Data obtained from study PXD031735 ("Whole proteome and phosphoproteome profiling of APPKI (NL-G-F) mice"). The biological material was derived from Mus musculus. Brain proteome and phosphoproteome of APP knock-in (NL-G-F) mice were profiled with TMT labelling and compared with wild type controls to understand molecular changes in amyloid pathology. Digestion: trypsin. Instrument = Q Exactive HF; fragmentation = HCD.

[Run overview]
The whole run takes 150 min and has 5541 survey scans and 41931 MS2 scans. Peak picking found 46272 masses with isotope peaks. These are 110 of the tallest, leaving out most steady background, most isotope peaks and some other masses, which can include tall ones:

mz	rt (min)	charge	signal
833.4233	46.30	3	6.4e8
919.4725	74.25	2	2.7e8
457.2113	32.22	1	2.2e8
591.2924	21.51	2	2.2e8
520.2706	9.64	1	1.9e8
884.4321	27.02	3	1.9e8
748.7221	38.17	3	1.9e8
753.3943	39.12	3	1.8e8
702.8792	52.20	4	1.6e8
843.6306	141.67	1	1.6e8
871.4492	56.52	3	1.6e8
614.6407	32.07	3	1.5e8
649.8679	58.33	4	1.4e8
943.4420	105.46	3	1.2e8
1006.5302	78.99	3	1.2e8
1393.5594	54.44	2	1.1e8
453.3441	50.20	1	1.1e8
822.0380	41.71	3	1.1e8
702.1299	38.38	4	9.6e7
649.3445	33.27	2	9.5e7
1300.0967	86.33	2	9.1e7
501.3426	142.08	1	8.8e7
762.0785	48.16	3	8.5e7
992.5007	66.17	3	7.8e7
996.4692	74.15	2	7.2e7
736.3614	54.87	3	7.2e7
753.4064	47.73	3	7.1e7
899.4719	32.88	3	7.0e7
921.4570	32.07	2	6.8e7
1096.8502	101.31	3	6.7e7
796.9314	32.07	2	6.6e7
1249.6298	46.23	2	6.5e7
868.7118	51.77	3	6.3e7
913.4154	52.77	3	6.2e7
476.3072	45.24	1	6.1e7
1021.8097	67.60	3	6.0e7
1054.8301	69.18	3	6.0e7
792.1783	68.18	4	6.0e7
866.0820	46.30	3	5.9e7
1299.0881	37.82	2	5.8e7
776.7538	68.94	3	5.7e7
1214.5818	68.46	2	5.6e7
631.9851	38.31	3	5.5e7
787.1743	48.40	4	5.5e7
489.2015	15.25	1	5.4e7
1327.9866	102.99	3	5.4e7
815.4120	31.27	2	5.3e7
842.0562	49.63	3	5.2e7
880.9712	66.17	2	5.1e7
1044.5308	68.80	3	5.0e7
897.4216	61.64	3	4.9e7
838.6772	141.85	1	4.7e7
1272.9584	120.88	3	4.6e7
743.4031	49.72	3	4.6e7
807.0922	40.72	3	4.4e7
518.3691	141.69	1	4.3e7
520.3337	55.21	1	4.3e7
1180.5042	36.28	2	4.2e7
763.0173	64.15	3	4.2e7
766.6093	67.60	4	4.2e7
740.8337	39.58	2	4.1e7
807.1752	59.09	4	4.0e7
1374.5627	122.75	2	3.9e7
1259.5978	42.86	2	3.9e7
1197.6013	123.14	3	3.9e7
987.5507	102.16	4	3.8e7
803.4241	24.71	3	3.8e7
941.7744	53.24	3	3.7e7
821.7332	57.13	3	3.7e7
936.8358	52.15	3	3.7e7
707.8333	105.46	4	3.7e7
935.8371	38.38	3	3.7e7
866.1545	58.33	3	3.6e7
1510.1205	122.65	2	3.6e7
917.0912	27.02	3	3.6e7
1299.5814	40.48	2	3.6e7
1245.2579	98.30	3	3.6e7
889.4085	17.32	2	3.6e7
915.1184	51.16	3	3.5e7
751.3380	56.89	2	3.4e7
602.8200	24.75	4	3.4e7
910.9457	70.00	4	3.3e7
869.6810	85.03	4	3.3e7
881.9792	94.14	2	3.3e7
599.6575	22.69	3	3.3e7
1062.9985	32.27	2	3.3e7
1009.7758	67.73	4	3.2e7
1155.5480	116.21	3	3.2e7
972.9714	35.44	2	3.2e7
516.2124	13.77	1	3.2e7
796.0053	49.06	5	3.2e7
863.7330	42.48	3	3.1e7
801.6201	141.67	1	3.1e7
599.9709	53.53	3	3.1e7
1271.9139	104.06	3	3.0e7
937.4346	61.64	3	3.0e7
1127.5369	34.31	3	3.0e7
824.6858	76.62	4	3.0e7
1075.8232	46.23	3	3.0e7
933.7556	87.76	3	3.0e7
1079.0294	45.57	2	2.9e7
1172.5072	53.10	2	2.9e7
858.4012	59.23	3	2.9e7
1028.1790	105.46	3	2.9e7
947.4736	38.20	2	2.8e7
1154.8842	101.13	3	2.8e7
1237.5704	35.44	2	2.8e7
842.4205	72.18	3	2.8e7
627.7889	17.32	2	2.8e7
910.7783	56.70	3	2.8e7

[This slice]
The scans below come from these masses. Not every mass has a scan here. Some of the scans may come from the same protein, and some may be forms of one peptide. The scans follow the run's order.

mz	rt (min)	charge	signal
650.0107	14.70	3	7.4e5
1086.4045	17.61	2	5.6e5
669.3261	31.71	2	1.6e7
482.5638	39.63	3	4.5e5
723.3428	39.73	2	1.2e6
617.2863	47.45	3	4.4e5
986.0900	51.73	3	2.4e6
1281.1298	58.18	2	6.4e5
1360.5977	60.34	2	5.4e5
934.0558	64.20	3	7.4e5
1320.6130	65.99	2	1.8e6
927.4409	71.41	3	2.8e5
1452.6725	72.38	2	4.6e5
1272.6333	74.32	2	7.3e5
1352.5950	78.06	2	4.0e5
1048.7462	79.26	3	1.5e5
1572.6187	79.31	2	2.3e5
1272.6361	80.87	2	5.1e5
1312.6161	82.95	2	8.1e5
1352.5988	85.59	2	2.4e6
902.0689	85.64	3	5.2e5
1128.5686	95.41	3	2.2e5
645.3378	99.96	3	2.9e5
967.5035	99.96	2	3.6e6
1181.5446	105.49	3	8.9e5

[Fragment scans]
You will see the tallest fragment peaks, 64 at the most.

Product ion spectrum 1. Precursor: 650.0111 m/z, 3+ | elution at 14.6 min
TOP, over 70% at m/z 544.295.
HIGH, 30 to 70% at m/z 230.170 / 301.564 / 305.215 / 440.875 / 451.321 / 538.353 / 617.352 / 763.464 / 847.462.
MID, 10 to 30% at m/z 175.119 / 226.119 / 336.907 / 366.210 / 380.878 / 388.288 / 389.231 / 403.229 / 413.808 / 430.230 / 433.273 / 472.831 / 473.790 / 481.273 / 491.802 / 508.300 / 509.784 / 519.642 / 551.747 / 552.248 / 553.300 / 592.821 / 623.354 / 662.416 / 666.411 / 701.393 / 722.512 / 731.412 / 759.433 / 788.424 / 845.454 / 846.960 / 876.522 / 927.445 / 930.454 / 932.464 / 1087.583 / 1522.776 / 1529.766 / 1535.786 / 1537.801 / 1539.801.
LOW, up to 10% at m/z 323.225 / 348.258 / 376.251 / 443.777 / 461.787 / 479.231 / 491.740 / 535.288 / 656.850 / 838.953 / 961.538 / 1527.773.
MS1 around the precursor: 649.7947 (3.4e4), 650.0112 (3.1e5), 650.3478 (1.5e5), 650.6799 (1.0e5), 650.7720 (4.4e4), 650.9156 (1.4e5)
Best match: (tmtpro)-QRESVGGS(ph)PQSK(tmtpro)
How sure: secure, 99%
Also possible: nothing close
Peak labels: whole tag 305.215, b4 2+ 403.229, b1 433.273, y1 451.321, b6 2+ 481.273, b7 2+ 509.784, y2 538.353, b8-H3PO4 2+ 544.295, b9-H3PO4 2+ 592.821, prec-H3PO4 3+ 617.352, b10-H3PO4 2+ 656.850, y3 666.411, b3-NH3 701.393, y4 763.464, b4-NH3 788.424, y5 930.454, b6 961.538, b8-H3PO4 1087.583

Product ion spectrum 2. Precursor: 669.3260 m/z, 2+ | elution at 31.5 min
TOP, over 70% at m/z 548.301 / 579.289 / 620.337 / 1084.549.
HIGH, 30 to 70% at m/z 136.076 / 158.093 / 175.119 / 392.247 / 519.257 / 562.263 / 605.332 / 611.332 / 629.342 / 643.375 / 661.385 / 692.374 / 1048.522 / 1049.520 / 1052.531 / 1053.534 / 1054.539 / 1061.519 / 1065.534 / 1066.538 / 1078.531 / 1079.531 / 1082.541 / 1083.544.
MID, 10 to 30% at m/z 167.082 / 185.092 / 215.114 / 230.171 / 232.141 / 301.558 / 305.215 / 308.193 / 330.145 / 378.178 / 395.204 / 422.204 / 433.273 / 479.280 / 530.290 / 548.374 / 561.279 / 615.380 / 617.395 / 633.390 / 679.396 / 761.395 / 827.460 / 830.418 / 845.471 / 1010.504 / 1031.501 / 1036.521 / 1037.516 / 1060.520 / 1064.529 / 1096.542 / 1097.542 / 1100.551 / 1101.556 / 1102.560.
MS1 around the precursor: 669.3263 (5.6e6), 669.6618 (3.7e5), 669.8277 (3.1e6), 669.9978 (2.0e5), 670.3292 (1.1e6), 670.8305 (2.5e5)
Best match: (tmtpro)-SSS(ph)LPSYGR
How sure: secure, 98%
Also possible: nothing close
Peak labels: immonium Y 136.076, y1-NH3 158.093, y1 175.119, y2-NH3 215.114, y2 232.141, whole tag 305.215, y3-NH3 378.178, b1 392.247, y3 395.204, b2 479.280, b3-H3PO4 548.301, y5-H2O 561.279, y5-NH3 562.263, y5 579.289, prec-H3PO4 2+ 620.337, b4-H3PO4 661.385, y6 692.374, y7-H3PO4 761.395, b6-H3PO4 845.471

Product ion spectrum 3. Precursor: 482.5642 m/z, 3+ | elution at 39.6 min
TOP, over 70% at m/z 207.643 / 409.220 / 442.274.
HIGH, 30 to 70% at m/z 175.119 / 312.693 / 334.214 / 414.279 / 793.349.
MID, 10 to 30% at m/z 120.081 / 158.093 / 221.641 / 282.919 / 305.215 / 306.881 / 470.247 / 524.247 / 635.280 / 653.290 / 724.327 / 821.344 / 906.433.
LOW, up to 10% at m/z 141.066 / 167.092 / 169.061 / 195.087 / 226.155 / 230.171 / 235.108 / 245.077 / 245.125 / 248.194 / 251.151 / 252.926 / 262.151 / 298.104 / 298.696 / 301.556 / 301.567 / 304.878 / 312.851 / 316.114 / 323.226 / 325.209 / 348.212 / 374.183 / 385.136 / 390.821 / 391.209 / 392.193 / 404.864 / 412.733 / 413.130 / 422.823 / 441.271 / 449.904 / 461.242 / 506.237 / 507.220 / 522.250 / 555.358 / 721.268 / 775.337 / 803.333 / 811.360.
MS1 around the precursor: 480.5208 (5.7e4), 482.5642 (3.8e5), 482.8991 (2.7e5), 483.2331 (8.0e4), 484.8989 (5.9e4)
Best match: (tmtpro)-HLS(ph)AEDFSR
How sure: secure, 99%
Also possible: nothing close
Peak labels: immonium F 120.081, y1-NH3 158.093, y1 175.119, b1 2+ 221.641, internal FS 235.108, internal ED 245.077, y2-NH3 245.125, y2 262.151, internal AED-H2O 298.104, whole tag 305.215, b3-H3PO4 2+ 312.693, internal AED 316.114, b4-H3PO4 2+ 348.212, y3-H2O 391.209, y3-NH3 392.193, y3 409.220, b5-H3PO4 2+ 412.733, a1 414.279, b1 442.274, prec-H3PO4 3+ 449.904, b6-H3PO4 2+ 470.247, y4-H2O 506.237, y4-NH3 507.220, y4 524.247, b2 555.358, y5-H2O 635.280, y5 653.290, y6 724.327, y7-H3PO4 793.349, y8-H3PO4 906.433

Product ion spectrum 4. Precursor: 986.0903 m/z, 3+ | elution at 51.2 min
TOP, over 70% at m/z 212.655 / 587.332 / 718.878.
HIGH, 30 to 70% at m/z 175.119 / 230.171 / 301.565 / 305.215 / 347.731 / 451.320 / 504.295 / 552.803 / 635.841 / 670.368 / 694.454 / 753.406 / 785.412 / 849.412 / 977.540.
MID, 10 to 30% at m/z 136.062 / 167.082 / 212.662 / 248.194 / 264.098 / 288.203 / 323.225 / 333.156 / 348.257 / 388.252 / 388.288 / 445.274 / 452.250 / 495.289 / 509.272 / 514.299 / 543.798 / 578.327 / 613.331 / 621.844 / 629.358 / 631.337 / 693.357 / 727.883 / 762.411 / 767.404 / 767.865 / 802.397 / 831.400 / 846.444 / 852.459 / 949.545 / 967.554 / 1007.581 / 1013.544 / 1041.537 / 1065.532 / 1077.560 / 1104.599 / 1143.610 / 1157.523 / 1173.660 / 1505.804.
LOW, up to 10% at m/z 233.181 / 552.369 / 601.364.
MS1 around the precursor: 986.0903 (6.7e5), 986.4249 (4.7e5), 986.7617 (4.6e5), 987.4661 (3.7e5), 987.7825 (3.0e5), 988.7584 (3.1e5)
Best match: (tmtpro)-M(ox)GPSSS(ph)PIPS(ph)PS(ph)PS(ph)PTDSK(tmtpro)R
How sure: uncertain, 60%
Also possible: (tmtpro)-M(ox)GPSS(ph)SPIPS(ph)PS(ph)PS(ph)PTDSK(tmtpro)R (outside chance, 25%)
Peak labels for the first candidate: y1 175.119, whole tag 305.215, y3 2+ 347.731, b2-CH4SO 445.274, b1 452.250, y6-H2O 2+ 495.289, y6 2+ 504.295, b2 509.272, a3 578.327, y8-H3PO4 2+ 587.332, b4-CH4SO 629.358, b4 693.357, y3 694.454, b6-H3PO4 849.412, y6 1007.581, b8 1157.523, y8-H3PO4 1173.660

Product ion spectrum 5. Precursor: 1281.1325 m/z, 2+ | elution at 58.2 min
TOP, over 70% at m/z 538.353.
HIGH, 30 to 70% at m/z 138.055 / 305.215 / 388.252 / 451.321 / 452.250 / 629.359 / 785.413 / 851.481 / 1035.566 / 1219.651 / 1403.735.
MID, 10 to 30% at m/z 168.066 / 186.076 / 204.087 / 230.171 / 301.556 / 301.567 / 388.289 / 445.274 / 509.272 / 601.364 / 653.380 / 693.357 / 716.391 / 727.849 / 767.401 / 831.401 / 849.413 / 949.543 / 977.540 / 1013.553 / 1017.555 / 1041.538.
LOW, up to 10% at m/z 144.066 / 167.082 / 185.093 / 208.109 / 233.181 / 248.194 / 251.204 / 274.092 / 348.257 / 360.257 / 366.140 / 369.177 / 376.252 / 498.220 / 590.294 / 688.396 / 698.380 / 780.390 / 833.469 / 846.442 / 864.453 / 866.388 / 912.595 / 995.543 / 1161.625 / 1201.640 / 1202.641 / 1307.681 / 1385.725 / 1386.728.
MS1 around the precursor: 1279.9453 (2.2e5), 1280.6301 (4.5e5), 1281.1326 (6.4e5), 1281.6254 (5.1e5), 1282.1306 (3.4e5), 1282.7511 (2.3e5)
Best match: (tmtpro)-M(ox)GPSSS(ph)PIPSPSPSPTDSK(tmtpro) selected as M+1
How sure: probable, 95%
Also possible: nothing close
Peak labels: internal PS-H2O 167.082, internal PS 185.093, whole tag 305.215, internal PSPS 369.177, b2-CH4SO 445.274, y1 451.321, b1 452.250, internal PSPTD 498.220, b2 509.272, y2 538.353, b4-CH4SO 629.359, y3 653.380, b4 693.357, b5-CH4SO 716.391, b5 780.390, y5-H2O 833.469, b6-H3PO4 849.413, y5 851.481, y7-H2O 1017.555, y7 1035.566, y9-H2O 1201.640, y9-H2O isotope 1202.641, y9 1219.651, y11-H2O 1385.725, y11-H2O isotope 1386.728, y11 1403.735

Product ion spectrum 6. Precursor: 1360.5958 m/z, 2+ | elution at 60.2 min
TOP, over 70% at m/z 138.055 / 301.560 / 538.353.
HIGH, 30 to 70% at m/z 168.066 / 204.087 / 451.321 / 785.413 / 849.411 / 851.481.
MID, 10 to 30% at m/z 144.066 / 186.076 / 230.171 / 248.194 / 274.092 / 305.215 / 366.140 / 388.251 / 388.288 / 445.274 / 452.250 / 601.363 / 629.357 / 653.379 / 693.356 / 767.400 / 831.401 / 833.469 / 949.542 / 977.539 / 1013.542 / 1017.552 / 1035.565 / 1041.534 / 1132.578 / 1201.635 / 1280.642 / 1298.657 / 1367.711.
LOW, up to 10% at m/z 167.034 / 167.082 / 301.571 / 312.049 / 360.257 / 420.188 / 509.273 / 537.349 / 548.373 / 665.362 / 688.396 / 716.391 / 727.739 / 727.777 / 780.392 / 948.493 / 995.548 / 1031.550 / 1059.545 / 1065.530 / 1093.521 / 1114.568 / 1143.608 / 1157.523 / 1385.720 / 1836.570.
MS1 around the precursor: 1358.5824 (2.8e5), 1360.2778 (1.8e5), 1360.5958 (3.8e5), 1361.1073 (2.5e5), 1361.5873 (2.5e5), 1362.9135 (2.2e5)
Best match: (tmtpro)-M(ox)GPSSS(ph)PIPS(ph)PS(ph)PSPTDSK(tmtpro)
How sure: favoured, 80%
Also possible: (tmtpro)-M(ox)GPSSS(ph)PIPS(ph)PSPS(ph)PTDSK(tmtpro) (outside chance, 15%)
Peak labels for the first candidate: whole tag 305.215, b2-CH4SO 445.274, y1 451.321, b1 452.250, b2 509.273, y2 538.353, b4-CH4SO 629.357, y3 653.379, a4 665.362, b4 693.356, b5-CH4SO 716.391, b5 780.392, y5-H2O 833.469, b6-H3PO4 849.411, y5 851.481, y7-H2O 1017.552, y7 1035.565, b8-H3PO4 1059.545, b8-CH4SO 1093.521, b8 1157.523, y9-H3PO4 1201.635

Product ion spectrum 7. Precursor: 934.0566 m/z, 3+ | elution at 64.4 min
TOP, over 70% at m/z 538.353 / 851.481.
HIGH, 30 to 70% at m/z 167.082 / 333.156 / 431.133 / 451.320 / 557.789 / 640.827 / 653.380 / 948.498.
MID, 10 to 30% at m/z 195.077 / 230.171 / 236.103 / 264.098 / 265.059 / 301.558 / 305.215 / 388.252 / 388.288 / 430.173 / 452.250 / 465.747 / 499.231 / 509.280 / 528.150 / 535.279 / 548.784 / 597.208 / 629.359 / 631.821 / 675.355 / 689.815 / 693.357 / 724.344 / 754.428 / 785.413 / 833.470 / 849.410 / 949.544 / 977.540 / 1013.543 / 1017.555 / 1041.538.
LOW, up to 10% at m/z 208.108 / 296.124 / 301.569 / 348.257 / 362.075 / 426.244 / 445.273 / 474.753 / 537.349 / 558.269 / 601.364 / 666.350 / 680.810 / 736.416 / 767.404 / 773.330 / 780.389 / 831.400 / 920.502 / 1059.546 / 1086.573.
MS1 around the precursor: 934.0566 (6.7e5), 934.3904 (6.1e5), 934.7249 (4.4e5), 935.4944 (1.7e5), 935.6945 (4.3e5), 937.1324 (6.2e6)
Best match: (tmtpro)-M(ox)GPSSS(ph)PIPS(ph)PS(ph)PS(ph)PTDSK(tmtpro)
How sure: probable, 95%
Also possible: nothing close
Peak labels: whole tag 305.215, y5 2+ 426.244, b2-CH4SO 445.273, y1 451.320, b1 452.250, y2 538.353, y7 2+ 558.269, b4-CH4SO 629.359, y3 653.380, b4 693.357, y4-H2O 736.416, y4 754.428, y11-H3PO4 2+ 773.330, b5 780.389, y5-H2O 833.470, b6-H3PO4 849.410, y5 851.481, y6-H3PO4 920.502, y7-H3PO4 1017.555, b8-H3PO4 1059.546

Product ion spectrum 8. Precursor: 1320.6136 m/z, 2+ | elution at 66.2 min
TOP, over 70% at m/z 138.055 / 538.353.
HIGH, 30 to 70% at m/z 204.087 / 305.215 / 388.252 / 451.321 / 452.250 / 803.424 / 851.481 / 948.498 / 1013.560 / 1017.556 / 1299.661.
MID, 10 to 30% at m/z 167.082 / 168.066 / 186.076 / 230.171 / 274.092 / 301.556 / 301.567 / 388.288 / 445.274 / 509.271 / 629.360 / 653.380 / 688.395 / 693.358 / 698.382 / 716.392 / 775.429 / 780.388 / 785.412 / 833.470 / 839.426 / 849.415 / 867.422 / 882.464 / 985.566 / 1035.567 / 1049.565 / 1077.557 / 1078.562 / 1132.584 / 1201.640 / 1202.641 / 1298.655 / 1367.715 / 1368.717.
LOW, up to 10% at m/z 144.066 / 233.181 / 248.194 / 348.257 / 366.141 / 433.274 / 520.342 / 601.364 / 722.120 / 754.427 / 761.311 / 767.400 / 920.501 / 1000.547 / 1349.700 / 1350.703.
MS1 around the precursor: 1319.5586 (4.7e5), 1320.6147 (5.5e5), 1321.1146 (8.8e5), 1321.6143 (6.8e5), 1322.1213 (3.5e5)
Best match: (tmtpro)-M(ox)GPSSSPIPS(ph)PSPS(ph)PTDSK(tmtpro)
How sure: uncertain, 50%
Also possible: (tmtpro)-M(ox)GPSSSPIPS(ph)PS(ph)PSPTDSK(tmtpro) (uncertain, 50%)
Peak labels for the first candidate: whole tag 305.215, b2-CH4SO 445.274, y1 451.321, b1 452.250, b2 509.271, y2-H2O 520.342, y2 538.353, b4-CH4SO 629.360, y3 653.380, b4 693.358, b5-CH4SO 716.392, y4 754.427, b5 780.388, b6-CH4SO 803.424, y5-H2O 833.470, a6 839.426, b6-H2O 849.415, y5 851.481, b6 867.422, y6-H3PO4 920.501, b8-CH4SO 1013.560, y7-H3PO4 1017.556, a8 1049.565, b8 1077.557, b8 isotope 1078.562, y9-H3PO4 1201.640, y9-H3PO4 isotope 1202.641

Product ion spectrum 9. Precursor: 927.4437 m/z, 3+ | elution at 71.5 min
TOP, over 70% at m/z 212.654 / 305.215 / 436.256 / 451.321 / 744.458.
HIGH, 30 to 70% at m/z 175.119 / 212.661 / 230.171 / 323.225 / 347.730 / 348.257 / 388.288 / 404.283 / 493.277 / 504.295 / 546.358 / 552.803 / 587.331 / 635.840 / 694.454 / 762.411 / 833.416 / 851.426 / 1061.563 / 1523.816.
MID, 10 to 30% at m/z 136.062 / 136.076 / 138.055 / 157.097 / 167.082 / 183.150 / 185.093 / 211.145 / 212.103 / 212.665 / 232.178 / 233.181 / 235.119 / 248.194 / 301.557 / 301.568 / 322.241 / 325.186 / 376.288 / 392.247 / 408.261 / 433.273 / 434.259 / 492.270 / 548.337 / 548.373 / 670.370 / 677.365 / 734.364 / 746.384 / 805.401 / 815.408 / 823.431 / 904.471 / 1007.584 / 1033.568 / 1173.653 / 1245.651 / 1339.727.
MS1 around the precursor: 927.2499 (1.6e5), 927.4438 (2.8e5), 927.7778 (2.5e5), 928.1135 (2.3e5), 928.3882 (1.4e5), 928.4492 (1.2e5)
Best match: (tmtpro)-MGPSSSPIPSPS(ph)PS(ph)PTDSK(tmtpro)R
How sure: probable, 90%
Also possible: (tmtpro)-MGPSSSPIPS(ph)PSPS(ph)PTDSK(tmtpro)R (outside chance, 5%)
Peak labels for the first candidate: y1 175.119, whole tag 305.215, y3 2+ 347.730, a1 408.261, b1 436.256, b2 493.277, y6 2+ 504.295, y8-H3PO4 2+ 587.331, b4 677.365, y3 694.454, b5-H2O 746.384, a6 823.431, b6-H2O 833.416, b6 851.426, y6 1007.584, a8 1033.568, b8 1061.563, y8-H3PO4 1173.653, b10 1245.651

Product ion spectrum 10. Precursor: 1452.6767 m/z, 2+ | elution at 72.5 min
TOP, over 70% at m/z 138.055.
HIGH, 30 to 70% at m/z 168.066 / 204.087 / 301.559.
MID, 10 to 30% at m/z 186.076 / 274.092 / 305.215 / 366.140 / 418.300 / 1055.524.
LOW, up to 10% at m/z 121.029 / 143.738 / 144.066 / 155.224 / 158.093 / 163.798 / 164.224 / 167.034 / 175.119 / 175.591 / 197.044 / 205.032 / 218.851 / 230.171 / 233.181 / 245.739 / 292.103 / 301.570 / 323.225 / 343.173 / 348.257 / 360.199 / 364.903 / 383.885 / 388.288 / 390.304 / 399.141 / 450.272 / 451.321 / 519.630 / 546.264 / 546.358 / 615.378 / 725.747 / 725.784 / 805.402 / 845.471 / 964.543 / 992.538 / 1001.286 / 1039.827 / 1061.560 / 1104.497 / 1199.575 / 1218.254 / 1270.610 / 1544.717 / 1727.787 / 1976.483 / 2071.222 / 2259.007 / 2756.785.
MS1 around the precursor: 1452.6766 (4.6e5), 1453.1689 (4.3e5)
Best match: (tmtpro)-LQS(ph)TEFSPSGSEAGSPGLQNGEGQR
How sure: probable, 90%
Also possible: (tmtpro)-LQST(ph)EFSPSGSEAGSPGLQNGEGQR (outside chance, 10%)
Peak labels for the first candidate: y1-NH3 158.093, y1 175.119, whole tag 305.215, y3-NH3 343.173, y3 360.199, a1 390.304, b1 418.300, y5 546.264, b2 546.358, b3-H3PO4 615.378, b5-H3PO4 845.471, b6-H3PO4 992.538, y10 1055.524, y12 1199.575, y13 1270.610, y18 1727.787

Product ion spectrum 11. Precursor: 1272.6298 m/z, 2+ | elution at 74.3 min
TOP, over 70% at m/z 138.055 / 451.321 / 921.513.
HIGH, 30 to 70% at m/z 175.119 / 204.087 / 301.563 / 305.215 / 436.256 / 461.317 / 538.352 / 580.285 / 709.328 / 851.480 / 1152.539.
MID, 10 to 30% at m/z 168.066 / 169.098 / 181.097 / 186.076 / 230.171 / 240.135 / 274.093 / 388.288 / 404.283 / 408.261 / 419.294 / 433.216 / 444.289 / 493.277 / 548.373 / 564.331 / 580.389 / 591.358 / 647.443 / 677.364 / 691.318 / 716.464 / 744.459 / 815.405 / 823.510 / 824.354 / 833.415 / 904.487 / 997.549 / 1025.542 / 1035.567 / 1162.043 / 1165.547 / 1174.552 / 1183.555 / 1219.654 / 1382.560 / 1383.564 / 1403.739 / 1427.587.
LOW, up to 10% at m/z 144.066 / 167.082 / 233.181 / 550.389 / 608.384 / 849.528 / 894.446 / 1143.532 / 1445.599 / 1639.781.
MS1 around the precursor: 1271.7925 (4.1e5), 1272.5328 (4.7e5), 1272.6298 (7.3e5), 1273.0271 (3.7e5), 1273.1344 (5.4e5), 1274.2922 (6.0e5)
Compared with scan 9, this peptide measures about 236.06 Da lighter. The peaks in common include that scan's b1, b2 and b4.
Best match: (tmtpro)-MGPSSS(ph)PIPSPSPSPTDSK(tmtpro)
How sure: favoured, 70%
Also possible: (tmtpro)-MGPSS(ph)SPIPSPSPSPTDSK(tmtpro) (outside chance, 30%)
Peak labels for the first candidate: whole tag 305.215, a1 408.261, b1 436.256, y1 451.321, b2 493.277, y2 538.352, b4 677.364, b6-H3PO4 833.415, y5 851.480, y7 1035.567, y9 1219.654, y11 1403.739

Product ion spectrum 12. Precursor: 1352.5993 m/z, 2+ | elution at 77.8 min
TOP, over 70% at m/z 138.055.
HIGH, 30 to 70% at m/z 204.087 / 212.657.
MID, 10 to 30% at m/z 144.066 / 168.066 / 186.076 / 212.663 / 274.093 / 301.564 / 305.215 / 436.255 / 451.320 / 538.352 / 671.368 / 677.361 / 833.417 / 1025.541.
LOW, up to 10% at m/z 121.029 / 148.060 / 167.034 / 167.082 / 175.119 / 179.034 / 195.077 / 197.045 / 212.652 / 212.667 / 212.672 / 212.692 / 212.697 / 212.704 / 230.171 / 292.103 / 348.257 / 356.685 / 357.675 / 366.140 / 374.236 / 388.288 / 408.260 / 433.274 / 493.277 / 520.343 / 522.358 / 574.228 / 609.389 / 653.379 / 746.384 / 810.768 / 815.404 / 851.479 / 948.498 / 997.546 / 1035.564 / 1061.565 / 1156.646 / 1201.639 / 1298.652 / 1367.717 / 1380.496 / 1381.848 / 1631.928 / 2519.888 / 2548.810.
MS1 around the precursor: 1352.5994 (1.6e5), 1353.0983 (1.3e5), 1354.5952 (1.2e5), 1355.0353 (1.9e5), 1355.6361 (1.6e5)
Compared with scan 9, this peptide measures about 76.13 Da lighter. The peaks in common include scan 9's b1, b2 and b4.
Best match: (tmtpro)-MGPSSS(ph)PIPS(ph)PS(ph)PSPTDSK(tmtpro)
How sure: favoured, 70%
Also possible: (tmtpro)-MGPSS(ph)SPIPS(ph)PS(ph)PSPTDSK(tmtpro) (outside chance, 20%)
Peak labels for the first candidate: whole tag 305.215, a1 408.260, b1 436.255, y1 451.320, b2 493.277, y2-H2O 520.343, y2 538.352, y3 653.379, b4 677.361, b5-H2O 746.384, b6-H3PO4 833.417, y5 851.479, y7 1035.564, y9-H3PO4 1201.639

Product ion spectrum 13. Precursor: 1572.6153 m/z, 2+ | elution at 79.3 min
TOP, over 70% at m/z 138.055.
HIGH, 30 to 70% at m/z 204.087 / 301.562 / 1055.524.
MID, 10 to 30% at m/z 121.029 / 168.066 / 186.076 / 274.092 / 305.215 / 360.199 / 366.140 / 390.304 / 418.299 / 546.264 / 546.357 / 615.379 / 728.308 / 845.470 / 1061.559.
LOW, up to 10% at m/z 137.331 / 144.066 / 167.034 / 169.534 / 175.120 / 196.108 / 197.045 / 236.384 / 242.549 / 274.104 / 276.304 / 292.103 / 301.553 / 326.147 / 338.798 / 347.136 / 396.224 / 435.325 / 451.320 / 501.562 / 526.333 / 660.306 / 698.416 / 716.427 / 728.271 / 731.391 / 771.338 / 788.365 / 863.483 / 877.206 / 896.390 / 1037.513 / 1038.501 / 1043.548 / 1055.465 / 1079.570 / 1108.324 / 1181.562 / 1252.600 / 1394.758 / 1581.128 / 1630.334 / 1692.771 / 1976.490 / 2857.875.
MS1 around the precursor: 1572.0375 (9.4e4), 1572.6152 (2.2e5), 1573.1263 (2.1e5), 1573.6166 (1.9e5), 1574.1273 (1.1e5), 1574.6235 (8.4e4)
Best match: (tmtpro)-LQSTEFS(ph)PS(ph)GS(ph)EAGS(ph)PGLQNGEGQR
How sure: uncertain, 45%
Also possible: (tmtpro)-LQS(ph)TEFSPS(ph)GS(ph)EAGS(ph)PGLQNGEGQR (uncertain, 40%); (tmtpro)-LQST(ph)EFSPS(ph)GS(ph)EAGS(ph)PGLQNGEGQR (outside chance, 5%)
Peak labels for the first candidate: y1 175.120, whole tag 305.215, y3 360.199, a1 390.304, internal PGLQ 396.224, b1 418.299, y5 546.264, b2 546.357, b3-H2O 615.379, y6 660.306, b4-H2O 716.427, y7-NH3 771.338, y7 788.365, b5-H2O 845.470, b5 863.483, y10-H2O 1037.513, y10-NH3 1038.501, y10 1055.524, b7-H3PO4 1079.570, y12-H3PO4 1181.562, y13-H3PO4 1252.600

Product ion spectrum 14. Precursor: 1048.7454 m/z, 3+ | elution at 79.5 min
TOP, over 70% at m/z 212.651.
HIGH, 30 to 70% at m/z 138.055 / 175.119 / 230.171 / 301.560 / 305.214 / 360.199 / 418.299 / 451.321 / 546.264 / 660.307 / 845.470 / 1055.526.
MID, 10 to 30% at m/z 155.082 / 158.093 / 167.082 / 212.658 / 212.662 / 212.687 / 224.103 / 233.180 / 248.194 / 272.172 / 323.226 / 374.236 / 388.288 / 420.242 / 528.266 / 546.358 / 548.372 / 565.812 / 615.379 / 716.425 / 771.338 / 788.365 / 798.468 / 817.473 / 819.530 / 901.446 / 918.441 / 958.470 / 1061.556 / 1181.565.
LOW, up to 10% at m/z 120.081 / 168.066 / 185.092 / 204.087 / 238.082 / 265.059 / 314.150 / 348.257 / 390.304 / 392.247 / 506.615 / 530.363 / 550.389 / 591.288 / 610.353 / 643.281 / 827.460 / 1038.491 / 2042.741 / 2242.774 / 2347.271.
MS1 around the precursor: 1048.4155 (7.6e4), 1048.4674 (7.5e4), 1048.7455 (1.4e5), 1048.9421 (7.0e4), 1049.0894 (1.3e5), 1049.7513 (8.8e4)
Best match: (tmtpro)-LQS(ph)TEFS(ph)PSGS(ph)EAGS(ph)PGLQNGEGQR
How sure: outside chance, 30%
Also possible: (tmtpro)-LQST(ph)EFS(ph)PSGS(ph)EAGS(ph)PGLQNGEGQR (outside chance, 25%); (tmtpro)-LQS(ph)TEFS(ph)PS(ph)GSEAGS(ph)PGLQNGEGQR (outside chance, 20%); (tmtpro)-LQST(ph)EFS(ph)PS(ph)GSEAGS(ph)PGLQNGEGQR (outside chance, 15%)
Peak labels for the first candidate: immonium F 120.081, internal PG 155.082, y1-NH3 158.093, internal PS-H2O 167.082, y1 175.119, internal PS 185.092, internal S(ph)P 265.059, whole tag 305.214, y3 360.199, a1 390.304, b1 418.299, y10 2+ 528.266, y5 546.264, b2 546.358, y12-H3PO4 2+ 591.288, b3-H3PO4 615.379, y6-NH3 643.281, y6 660.307, b4-H3PO4 716.425, y7-NH3 771.338, y7 788.365, b5-H3PO4 845.470, y8 901.446, y9 958.470, y10-NH3 1038.491, y10 1055.526, y12-H3PO4 1181.565

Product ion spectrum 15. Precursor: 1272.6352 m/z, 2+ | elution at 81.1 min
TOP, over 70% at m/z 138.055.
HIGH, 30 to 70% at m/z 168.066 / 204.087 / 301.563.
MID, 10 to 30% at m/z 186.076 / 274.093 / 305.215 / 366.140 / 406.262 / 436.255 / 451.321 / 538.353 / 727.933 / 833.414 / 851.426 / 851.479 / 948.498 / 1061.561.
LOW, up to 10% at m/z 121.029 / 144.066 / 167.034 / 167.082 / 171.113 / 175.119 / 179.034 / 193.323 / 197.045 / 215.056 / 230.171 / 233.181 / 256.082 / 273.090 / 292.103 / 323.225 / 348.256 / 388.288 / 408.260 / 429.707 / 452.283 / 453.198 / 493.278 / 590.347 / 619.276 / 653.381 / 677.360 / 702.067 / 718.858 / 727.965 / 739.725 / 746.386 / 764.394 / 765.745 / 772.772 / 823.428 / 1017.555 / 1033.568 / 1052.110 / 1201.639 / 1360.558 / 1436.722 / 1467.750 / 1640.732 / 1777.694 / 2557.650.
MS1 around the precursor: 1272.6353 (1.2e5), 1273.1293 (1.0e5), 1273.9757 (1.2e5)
Compared with scan 9, this peptide measures about 236.05 Da lighter. Recurring here: scan 9's b1, b2, b4, b6 and b8.
Best match: (tmtpro)-MGPSSSPIPSPSPS(ph)PTDSK(tmtpro)
How sure: favoured, 75%
Also possible: (tmtpro)-MGPSSSPIPSPS(ph)PSPTDSK(tmtpro) (outside chance, 15%); (tmtpro)-MGPSSSPIPS(ph)PSPSPTDSK(tmtpro) (outside chance, 5%)
Peak labels for the first candidate: whole tag 305.215, a1 408.260, b1 436.255, y1 451.321, b2 493.278, y2 538.353, y3 653.381, b4 677.360, b5-H2O 746.386, b5 764.394, a6 823.428, b6-H2O 833.414, b6 851.426, y5 851.479, y7-H3PO4 1017.555, a8 1033.568, b8 1061.561, y9-H3PO4 1201.639

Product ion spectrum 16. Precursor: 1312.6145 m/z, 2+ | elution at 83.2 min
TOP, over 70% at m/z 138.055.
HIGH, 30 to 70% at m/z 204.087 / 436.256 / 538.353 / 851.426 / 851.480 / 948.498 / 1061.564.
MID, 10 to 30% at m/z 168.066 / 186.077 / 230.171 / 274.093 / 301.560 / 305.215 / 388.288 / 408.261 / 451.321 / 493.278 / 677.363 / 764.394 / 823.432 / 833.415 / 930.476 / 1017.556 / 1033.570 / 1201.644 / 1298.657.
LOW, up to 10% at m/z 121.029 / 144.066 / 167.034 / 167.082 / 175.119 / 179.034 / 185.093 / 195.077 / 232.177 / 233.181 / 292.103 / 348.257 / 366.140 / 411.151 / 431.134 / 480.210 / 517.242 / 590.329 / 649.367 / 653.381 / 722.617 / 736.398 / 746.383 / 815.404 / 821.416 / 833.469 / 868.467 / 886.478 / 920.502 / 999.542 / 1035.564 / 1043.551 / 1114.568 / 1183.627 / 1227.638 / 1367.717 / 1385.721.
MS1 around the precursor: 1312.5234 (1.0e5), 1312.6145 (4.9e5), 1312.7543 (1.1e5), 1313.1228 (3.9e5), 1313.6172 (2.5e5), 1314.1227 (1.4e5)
Relative to scan 9, this peptide measures about 156.09 Da lighter. The peaks in common include scan 9's b1, b2, b4, b6 and b8. Shifted by that mass: that scan's y3 to 538.353 (y2 here), y6 to 851.480 (y5 here).
Best match: (tmtpro)-MGPSSSPIPS(ph)PS(ph)PSPTDSK(tmtpro)
How sure: uncertain, 55%
Also possible: (tmtpro)-MGPSSSPIPS(ph)PSPS(ph)PTDSK(tmtpro) (uncertain, 45%)
Peak labels for the first candidate: internal PS-H2O 167.082, internal PS 185.093, whole tag 305.215, a1 408.261, b1 436.256, y1 451.321, b2 493.278, y2 538.353, b3 590.329, a4 649.367, y3 653.381, b4 677.363, a5 736.398, b5-H2O 746.383, b5 764.394, a6 823.432, b6-H2O 833.415, y5-H2O 833.469, b6 851.426, y5 851.480, y6-H2O 920.502, b7-H2O 930.476, y7-H2O 1017.556, a8 1033.570, y7 1035.564, b8-H2O 1043.551, b8 1061.564, y9-H3PO4 1201.644, b10-H3PO4 1227.638

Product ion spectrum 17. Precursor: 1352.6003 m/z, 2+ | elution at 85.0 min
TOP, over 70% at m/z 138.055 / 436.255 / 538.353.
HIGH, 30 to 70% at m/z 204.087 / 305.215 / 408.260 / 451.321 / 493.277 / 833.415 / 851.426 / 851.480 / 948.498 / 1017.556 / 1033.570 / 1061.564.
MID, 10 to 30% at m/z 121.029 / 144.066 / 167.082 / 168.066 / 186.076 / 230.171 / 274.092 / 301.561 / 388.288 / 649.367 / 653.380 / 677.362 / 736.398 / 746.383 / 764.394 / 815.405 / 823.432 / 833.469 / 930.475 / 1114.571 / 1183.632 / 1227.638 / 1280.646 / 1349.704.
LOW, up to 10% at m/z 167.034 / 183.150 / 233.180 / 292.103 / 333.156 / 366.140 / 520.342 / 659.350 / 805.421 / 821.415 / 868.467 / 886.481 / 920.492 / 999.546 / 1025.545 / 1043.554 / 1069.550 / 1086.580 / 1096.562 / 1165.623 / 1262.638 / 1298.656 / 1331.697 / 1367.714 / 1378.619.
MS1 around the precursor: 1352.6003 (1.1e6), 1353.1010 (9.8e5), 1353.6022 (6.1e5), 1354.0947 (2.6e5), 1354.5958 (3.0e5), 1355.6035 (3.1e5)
Relative to scan 9, this peptide measures about 76.12 Da lighter. Recurring here: scan 9's b1, b2, b4, b6 and b8.
Best match: (tmtpro)-MGPSSSPIPS(ph)PS(ph)PS(ph)PTDSK(tmtpro)
How sure: secure, 98%
Also possible: nothing close
Peak labels: whole tag 305.215, a1 408.260, b1 436.255, y1 451.321, b2 493.277, y2-H2O 520.342, y2 538.353, a4 649.367, y3 653.380, b4-H2O 659.350, b4 677.362, a5 736.398, b5-H2O 746.383, b5 764.394, a6 823.432, b6-H2O 833.415, y5-H2O 833.469, b6 851.426, y5 851.480, b7-H2O 930.475, y7-H3PO4 1017.556, a8 1033.570, b8-H2O 1043.554, b8 1061.564, b10-H3PO4 1227.638

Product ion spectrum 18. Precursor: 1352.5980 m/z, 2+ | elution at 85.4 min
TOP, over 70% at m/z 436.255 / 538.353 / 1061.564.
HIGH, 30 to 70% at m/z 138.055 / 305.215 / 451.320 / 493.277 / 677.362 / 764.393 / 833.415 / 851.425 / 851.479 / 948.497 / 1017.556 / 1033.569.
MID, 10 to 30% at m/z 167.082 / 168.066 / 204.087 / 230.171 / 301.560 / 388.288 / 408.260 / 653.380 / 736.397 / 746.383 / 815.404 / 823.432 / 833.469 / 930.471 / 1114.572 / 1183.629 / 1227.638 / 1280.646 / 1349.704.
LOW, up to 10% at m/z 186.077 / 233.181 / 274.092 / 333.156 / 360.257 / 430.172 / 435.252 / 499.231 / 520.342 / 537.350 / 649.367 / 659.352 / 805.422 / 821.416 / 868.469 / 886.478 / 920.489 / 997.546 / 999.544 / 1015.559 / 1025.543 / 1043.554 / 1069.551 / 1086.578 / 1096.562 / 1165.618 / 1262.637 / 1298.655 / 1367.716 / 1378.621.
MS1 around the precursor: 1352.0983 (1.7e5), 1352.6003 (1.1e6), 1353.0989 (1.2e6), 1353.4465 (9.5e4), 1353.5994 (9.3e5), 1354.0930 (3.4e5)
Same precursor as scan 17 and at about the same time. Recurring here: scan 17's b4, b5, b6, b8, y1, y2, y3 and y5.
Best match: (tmtpro)-MGPSSSPIPS(ph)PS(ph)PS(ph)PTDSK(tmtpro)
How sure: secure, 98%
Also possible: nothing close
Peak labels: whole tag 305.215, a1 408.260, b1 436.255, y1 451.320, b2 493.277, y2-H2O 520.342, y2 538.353, a4 649.367, y3 653.380, b4-H2O 659.352, b4 677.362, a5 736.397, b5-H2O 746.383, b5 764.393, a6 823.432, b6-H2O 833.415, y5-H2O 833.469, b6 851.425, y5 851.479, b7-H2O 930.471, y7-H3PO4 1017.556, a8 1033.569, b8-H2O 1043.554, b8 1061.564, b10-H3PO4 1227.638

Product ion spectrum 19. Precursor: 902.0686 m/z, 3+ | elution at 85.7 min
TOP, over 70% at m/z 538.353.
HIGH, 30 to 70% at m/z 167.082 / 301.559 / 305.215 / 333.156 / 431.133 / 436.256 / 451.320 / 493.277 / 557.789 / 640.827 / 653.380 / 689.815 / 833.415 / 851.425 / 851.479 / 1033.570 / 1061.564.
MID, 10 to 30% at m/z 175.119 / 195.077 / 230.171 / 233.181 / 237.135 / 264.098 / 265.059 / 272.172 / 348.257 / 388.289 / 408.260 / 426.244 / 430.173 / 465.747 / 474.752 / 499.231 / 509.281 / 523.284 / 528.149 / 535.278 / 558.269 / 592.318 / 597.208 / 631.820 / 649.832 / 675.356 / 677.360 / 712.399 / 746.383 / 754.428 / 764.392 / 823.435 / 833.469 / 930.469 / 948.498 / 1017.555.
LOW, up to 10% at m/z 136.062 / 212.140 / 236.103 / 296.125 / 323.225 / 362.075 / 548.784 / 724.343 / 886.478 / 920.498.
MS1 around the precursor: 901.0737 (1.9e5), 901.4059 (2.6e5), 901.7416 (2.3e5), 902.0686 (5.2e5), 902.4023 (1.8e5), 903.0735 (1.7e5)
The same neutral mass as scan 17, in a different charge state. Recurring here: scan 17's b4, b5, b6, b8, y1, y2, y3 and y5.
Best match: (tmtpro)-MGPSSSPIPS(ph)PS(ph)PS(ph)PTDSK(tmtpro)
How sure: probable, 95%
Also possible: nothing close
Peak labels: internal PS(ph) 265.059, whole tag 305.215, a1 408.260, y5 2+ 426.244, b1 436.256, y1 451.320, b2 493.277, y7-H3PO4 2+ 509.281, y2 538.353, y7 2+ 558.269, y3 653.380, b4 677.360, b5-H2O 746.383, y4 754.428, b5 764.392, a6 823.435, b6-H2O 833.415, y5-H2O 833.469, b6 851.425, y5 851.479, y6-H3PO4 920.498, b7-H2O 930.469, y7-H3PO4 1017.555, a8 1033.570, b8 1061.564

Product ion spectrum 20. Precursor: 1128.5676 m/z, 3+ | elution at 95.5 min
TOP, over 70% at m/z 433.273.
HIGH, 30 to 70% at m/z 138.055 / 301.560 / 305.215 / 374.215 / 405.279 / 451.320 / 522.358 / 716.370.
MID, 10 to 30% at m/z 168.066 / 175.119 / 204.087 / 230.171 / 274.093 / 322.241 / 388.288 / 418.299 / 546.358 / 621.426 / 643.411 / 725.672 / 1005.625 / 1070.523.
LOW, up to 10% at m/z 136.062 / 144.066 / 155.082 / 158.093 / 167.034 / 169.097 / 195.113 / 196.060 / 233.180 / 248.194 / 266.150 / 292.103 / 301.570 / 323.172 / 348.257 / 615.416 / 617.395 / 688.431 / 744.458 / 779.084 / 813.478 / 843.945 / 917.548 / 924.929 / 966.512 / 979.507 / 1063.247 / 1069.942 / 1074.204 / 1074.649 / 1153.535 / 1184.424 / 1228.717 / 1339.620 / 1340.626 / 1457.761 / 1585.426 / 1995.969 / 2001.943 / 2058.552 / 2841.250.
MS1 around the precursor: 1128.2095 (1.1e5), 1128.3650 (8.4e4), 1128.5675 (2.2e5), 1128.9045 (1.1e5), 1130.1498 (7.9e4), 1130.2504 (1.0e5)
Best match: (tmtpro)-QPLTS(ph)PGSVSSSRDSSVPGS(ph)PSSIVAK(tmtpro) selected as M+1
How sure: uncertain, 60%
Also possible: nothing close
Peak labels: whole tag 305.215, a1 405.279, b1 433.273, y1 451.320, y2 522.358, a3 615.416, y3 621.426, b3 643.411, b4 744.458, b5-H3PO4 813.478, y16 2+ 979.507, y7 1005.625, y8-H3PO4 1074.649, y10-H3PO4 1228.717

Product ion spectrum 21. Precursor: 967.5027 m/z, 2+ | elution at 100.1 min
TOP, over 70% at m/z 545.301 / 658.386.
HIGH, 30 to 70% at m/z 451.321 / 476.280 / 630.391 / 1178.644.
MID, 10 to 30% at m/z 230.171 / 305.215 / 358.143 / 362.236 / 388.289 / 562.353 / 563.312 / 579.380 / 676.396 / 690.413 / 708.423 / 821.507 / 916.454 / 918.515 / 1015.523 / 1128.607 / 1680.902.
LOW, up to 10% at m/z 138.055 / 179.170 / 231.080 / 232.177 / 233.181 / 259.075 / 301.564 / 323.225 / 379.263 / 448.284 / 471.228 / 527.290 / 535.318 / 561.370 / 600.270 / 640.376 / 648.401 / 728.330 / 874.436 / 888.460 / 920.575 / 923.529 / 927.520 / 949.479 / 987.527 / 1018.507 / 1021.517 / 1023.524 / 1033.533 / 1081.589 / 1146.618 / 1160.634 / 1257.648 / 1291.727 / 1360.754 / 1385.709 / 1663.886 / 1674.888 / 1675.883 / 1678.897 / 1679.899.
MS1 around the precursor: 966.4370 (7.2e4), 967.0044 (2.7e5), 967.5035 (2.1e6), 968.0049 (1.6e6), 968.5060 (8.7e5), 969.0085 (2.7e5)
Best match: [+304.2071]-GNS[+79.9663]LPC[+58.0055]VLEQK[+304.2071]
How sure: probable, 90%
Also possible: nothing close
Peak labels: internal PC[+58.0055]-CO 231.080, internal PC[+58.0055] 259.075, whole tag 305.215, internal PC[+58.0055]V 358.143, b1 362.236, a2 448.284, y1 451.321, internal LPC[+58.0055]V 471.228, b2 476.280, b3-H3PO4 545.301, y2-H2O 561.370, y2-NH3 562.353, y2 579.380, internal PC[+58.0055]VLE 600.270, b4-H3PO4 658.386, y3-H2O 690.413, y3 708.423, internal PC[+58.0055]VLEQ 728.330, y4 821.507, b6-H3PO4 916.454, prec-H3PO4 2+ 918.515, y5 920.575, b7-H3PO4 1015.523, y6 1081.589, b8-H3PO4 1128.607, y7-H2O 1160.634, y7 1178.644, b9-H3PO4 1257.648, y8 1291.727, y9-H3PO4 1360.754, b10-H3PO4 1385.709

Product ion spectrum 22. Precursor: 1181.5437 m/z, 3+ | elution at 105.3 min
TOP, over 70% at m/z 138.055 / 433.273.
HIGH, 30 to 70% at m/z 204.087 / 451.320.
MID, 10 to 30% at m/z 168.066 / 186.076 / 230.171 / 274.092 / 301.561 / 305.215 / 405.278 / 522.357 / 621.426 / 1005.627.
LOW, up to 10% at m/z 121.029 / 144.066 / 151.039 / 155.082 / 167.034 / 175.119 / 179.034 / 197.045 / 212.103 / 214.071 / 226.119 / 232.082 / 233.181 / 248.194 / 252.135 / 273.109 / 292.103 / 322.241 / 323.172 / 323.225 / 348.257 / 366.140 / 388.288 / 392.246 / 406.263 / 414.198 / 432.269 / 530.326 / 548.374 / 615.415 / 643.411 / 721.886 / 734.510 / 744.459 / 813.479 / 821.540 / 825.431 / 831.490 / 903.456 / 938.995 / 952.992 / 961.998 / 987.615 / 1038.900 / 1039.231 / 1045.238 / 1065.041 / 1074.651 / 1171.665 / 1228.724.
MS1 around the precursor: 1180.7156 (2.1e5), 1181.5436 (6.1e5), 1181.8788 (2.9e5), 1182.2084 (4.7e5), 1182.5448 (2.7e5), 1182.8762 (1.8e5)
Best match: (tmtpro)-QPLTSPGSVSS(ph)S(ph)RDS(ph)SVPGS(ph)PSSIVAK(tmtpro)
How sure: outside chance, 25%
Also possible: (tmtpro)-QPLTSPGSVS(ph)S(ph)SRDS(ph)SVPGS(ph)PSSIVAK(tmtpro) (outside chance, 25%); (tmtpro)-QPLTSPGSVS(ph)SS(ph)RDS(ph)SVPGS(ph)PSSIVAK(tmtpro) (outside chance, 25%); (tmtpro)-QPLTSPGSVS(ph)S(ph)S(ph)RDSSVPGS(ph)PSSIVAK(tmtpro) (outside chance, 20%)
Peak labels for the first candidate: whole tag 305.215, a1 405.278, b1 433.273, y1 451.320, y2 522.357, b2 530.326, a3 615.415, y3 621.426, b3 643.411, y4 734.510, b4 744.459, b5-H2O 813.479, y5 821.540, b5 831.490, y7-H2O 987.615, y7 1005.627, y8-H3PO4 1074.651, b9 1171.665, y10-H3PO4 1228.724

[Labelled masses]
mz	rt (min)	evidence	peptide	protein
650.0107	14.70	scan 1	(tmtpro)-QRESVGGS(ph)PQSK(tmtpro)	Dmtn
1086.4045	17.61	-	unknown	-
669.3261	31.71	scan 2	(tmtpro)-SSS(ph)LPSYGR	Dmtn
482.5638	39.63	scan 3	(tmtpro)-HLS(ph)AEDFSR	Dmtn
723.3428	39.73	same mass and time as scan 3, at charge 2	(tmtpro)-HLS(ph)AEDFSR	Dmtn
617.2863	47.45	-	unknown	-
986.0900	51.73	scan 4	(tmtpro)-M(ox)GPSSS(ph)PIPS(ph)PS(ph)PS(ph)PTDSK(tmtpro)R (site uncertain)	Prkcg
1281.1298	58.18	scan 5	(tmtpro)-M(ox)GPSSS(ph)PIPSPSPSPTDSK(tmtpro) selected as M+1	Prkcg
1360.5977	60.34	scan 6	(tmtpro)-M(ox)GPSSS(ph)PIPS(ph)PS(ph)PSPTDSK(tmtpro) (site uncertain)	Prkcg
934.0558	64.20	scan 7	(tmtpro)-M(ox)GPSSS(ph)PIPS(ph)PS(ph)PS(ph)PTDSK(tmtpro)	Prkcg
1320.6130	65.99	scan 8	(tmtpro)-M(ox)GPSSSPIPS(ph)PSPS(ph)PTDSK(tmtpro) (site uncertain)	Prkcg
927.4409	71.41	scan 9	(tmtpro)-MGPSSSPIPSPS(ph)PS(ph)PTDSK(tmtpro)R (site uncertain)	Prkcg
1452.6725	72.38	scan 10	(tmtpro)-LQS(ph)TEFSPSGSEAGSPGLQNGEGQR (site uncertain)	Dmtn
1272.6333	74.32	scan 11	(tmtpro)-MGPSSS(ph)PIPSPSPSPTDSK(tmtpro) (site uncertain)	Prkcg
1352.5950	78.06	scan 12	(tmtpro)-MGPSSS(ph)PIPS(ph)PS(ph)PSPTDSK(tmtpro) (site uncertain)	Prkcg
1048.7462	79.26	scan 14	(tmtpro)-LQS(ph)TEFS(ph)PSGS(ph)EAGS(ph)PGLQNGEGQR (site uncertain)	Dmtn
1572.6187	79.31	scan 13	(tmtpro)-LQSTEFS(ph)PS(ph)GS(ph)EAGS(ph)PGLQNGEGQR (site uncertain)	Dmtn
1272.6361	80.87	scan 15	(tmtpro)-MGPSSSPIPSPSPS(ph)PTDSK(tmtpro) (site uncertain)	Prkcg
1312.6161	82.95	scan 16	(tmtpro)-MGPSSSPIPS(ph)PS(ph)PSPTDSK(tmtpro) (site uncertain)	Prkcg
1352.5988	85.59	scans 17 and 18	(tmtpro)-MGPSSSPIPS(ph)PS(ph)PS(ph)PTDSK(tmtpro)	Prkcg
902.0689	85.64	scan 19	(tmtpro)-MGPSSSPIPS(ph)PS(ph)PS(ph)PTDSK(tmtpro)	Prkcg
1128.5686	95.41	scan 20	(tmtpro)-QPLTS(ph)PGSVSSSRDSSVPGS(ph)PSSIVAK(tmtpro) selected as M+1 (uncertain)	Dmtn, if the peptide is right
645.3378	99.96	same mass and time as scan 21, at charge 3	[+304.2071]-GNS[+79.9663]LPC[+58.0055]VLEQK[+304.2071]	Dmtn
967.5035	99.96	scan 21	[+304.2071]-GNS[+79.9663]LPC[+58.0055]VLEQK[+304.2071]	Dmtn
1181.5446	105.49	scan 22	(tmtpro)-QPLTSPGSVSS(ph)S(ph)RDS(ph)SVPGS(ph)PSSIVAK(tmtpro) (site uncertain)	Dmtn

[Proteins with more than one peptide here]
- Scans 1, 2, 3, 10, 13, 14, 21 and 22: 6 peptides of Dematin (Dmtn, Q9WV69). These scans cover residues 7-33, 149-160, 287-295, 301-325, 331-341 and 370-378 of its 405 residues. Scan 20 may belong here too.
- Scans 4, 5, 6, 7, 8, 9, 11, 12, 15, 16, 17, 18 and 19: 2 peptides of Protein kinase C gamma type (Prkcg, P63318). These scans cover residues 317-336 of its 697 residues.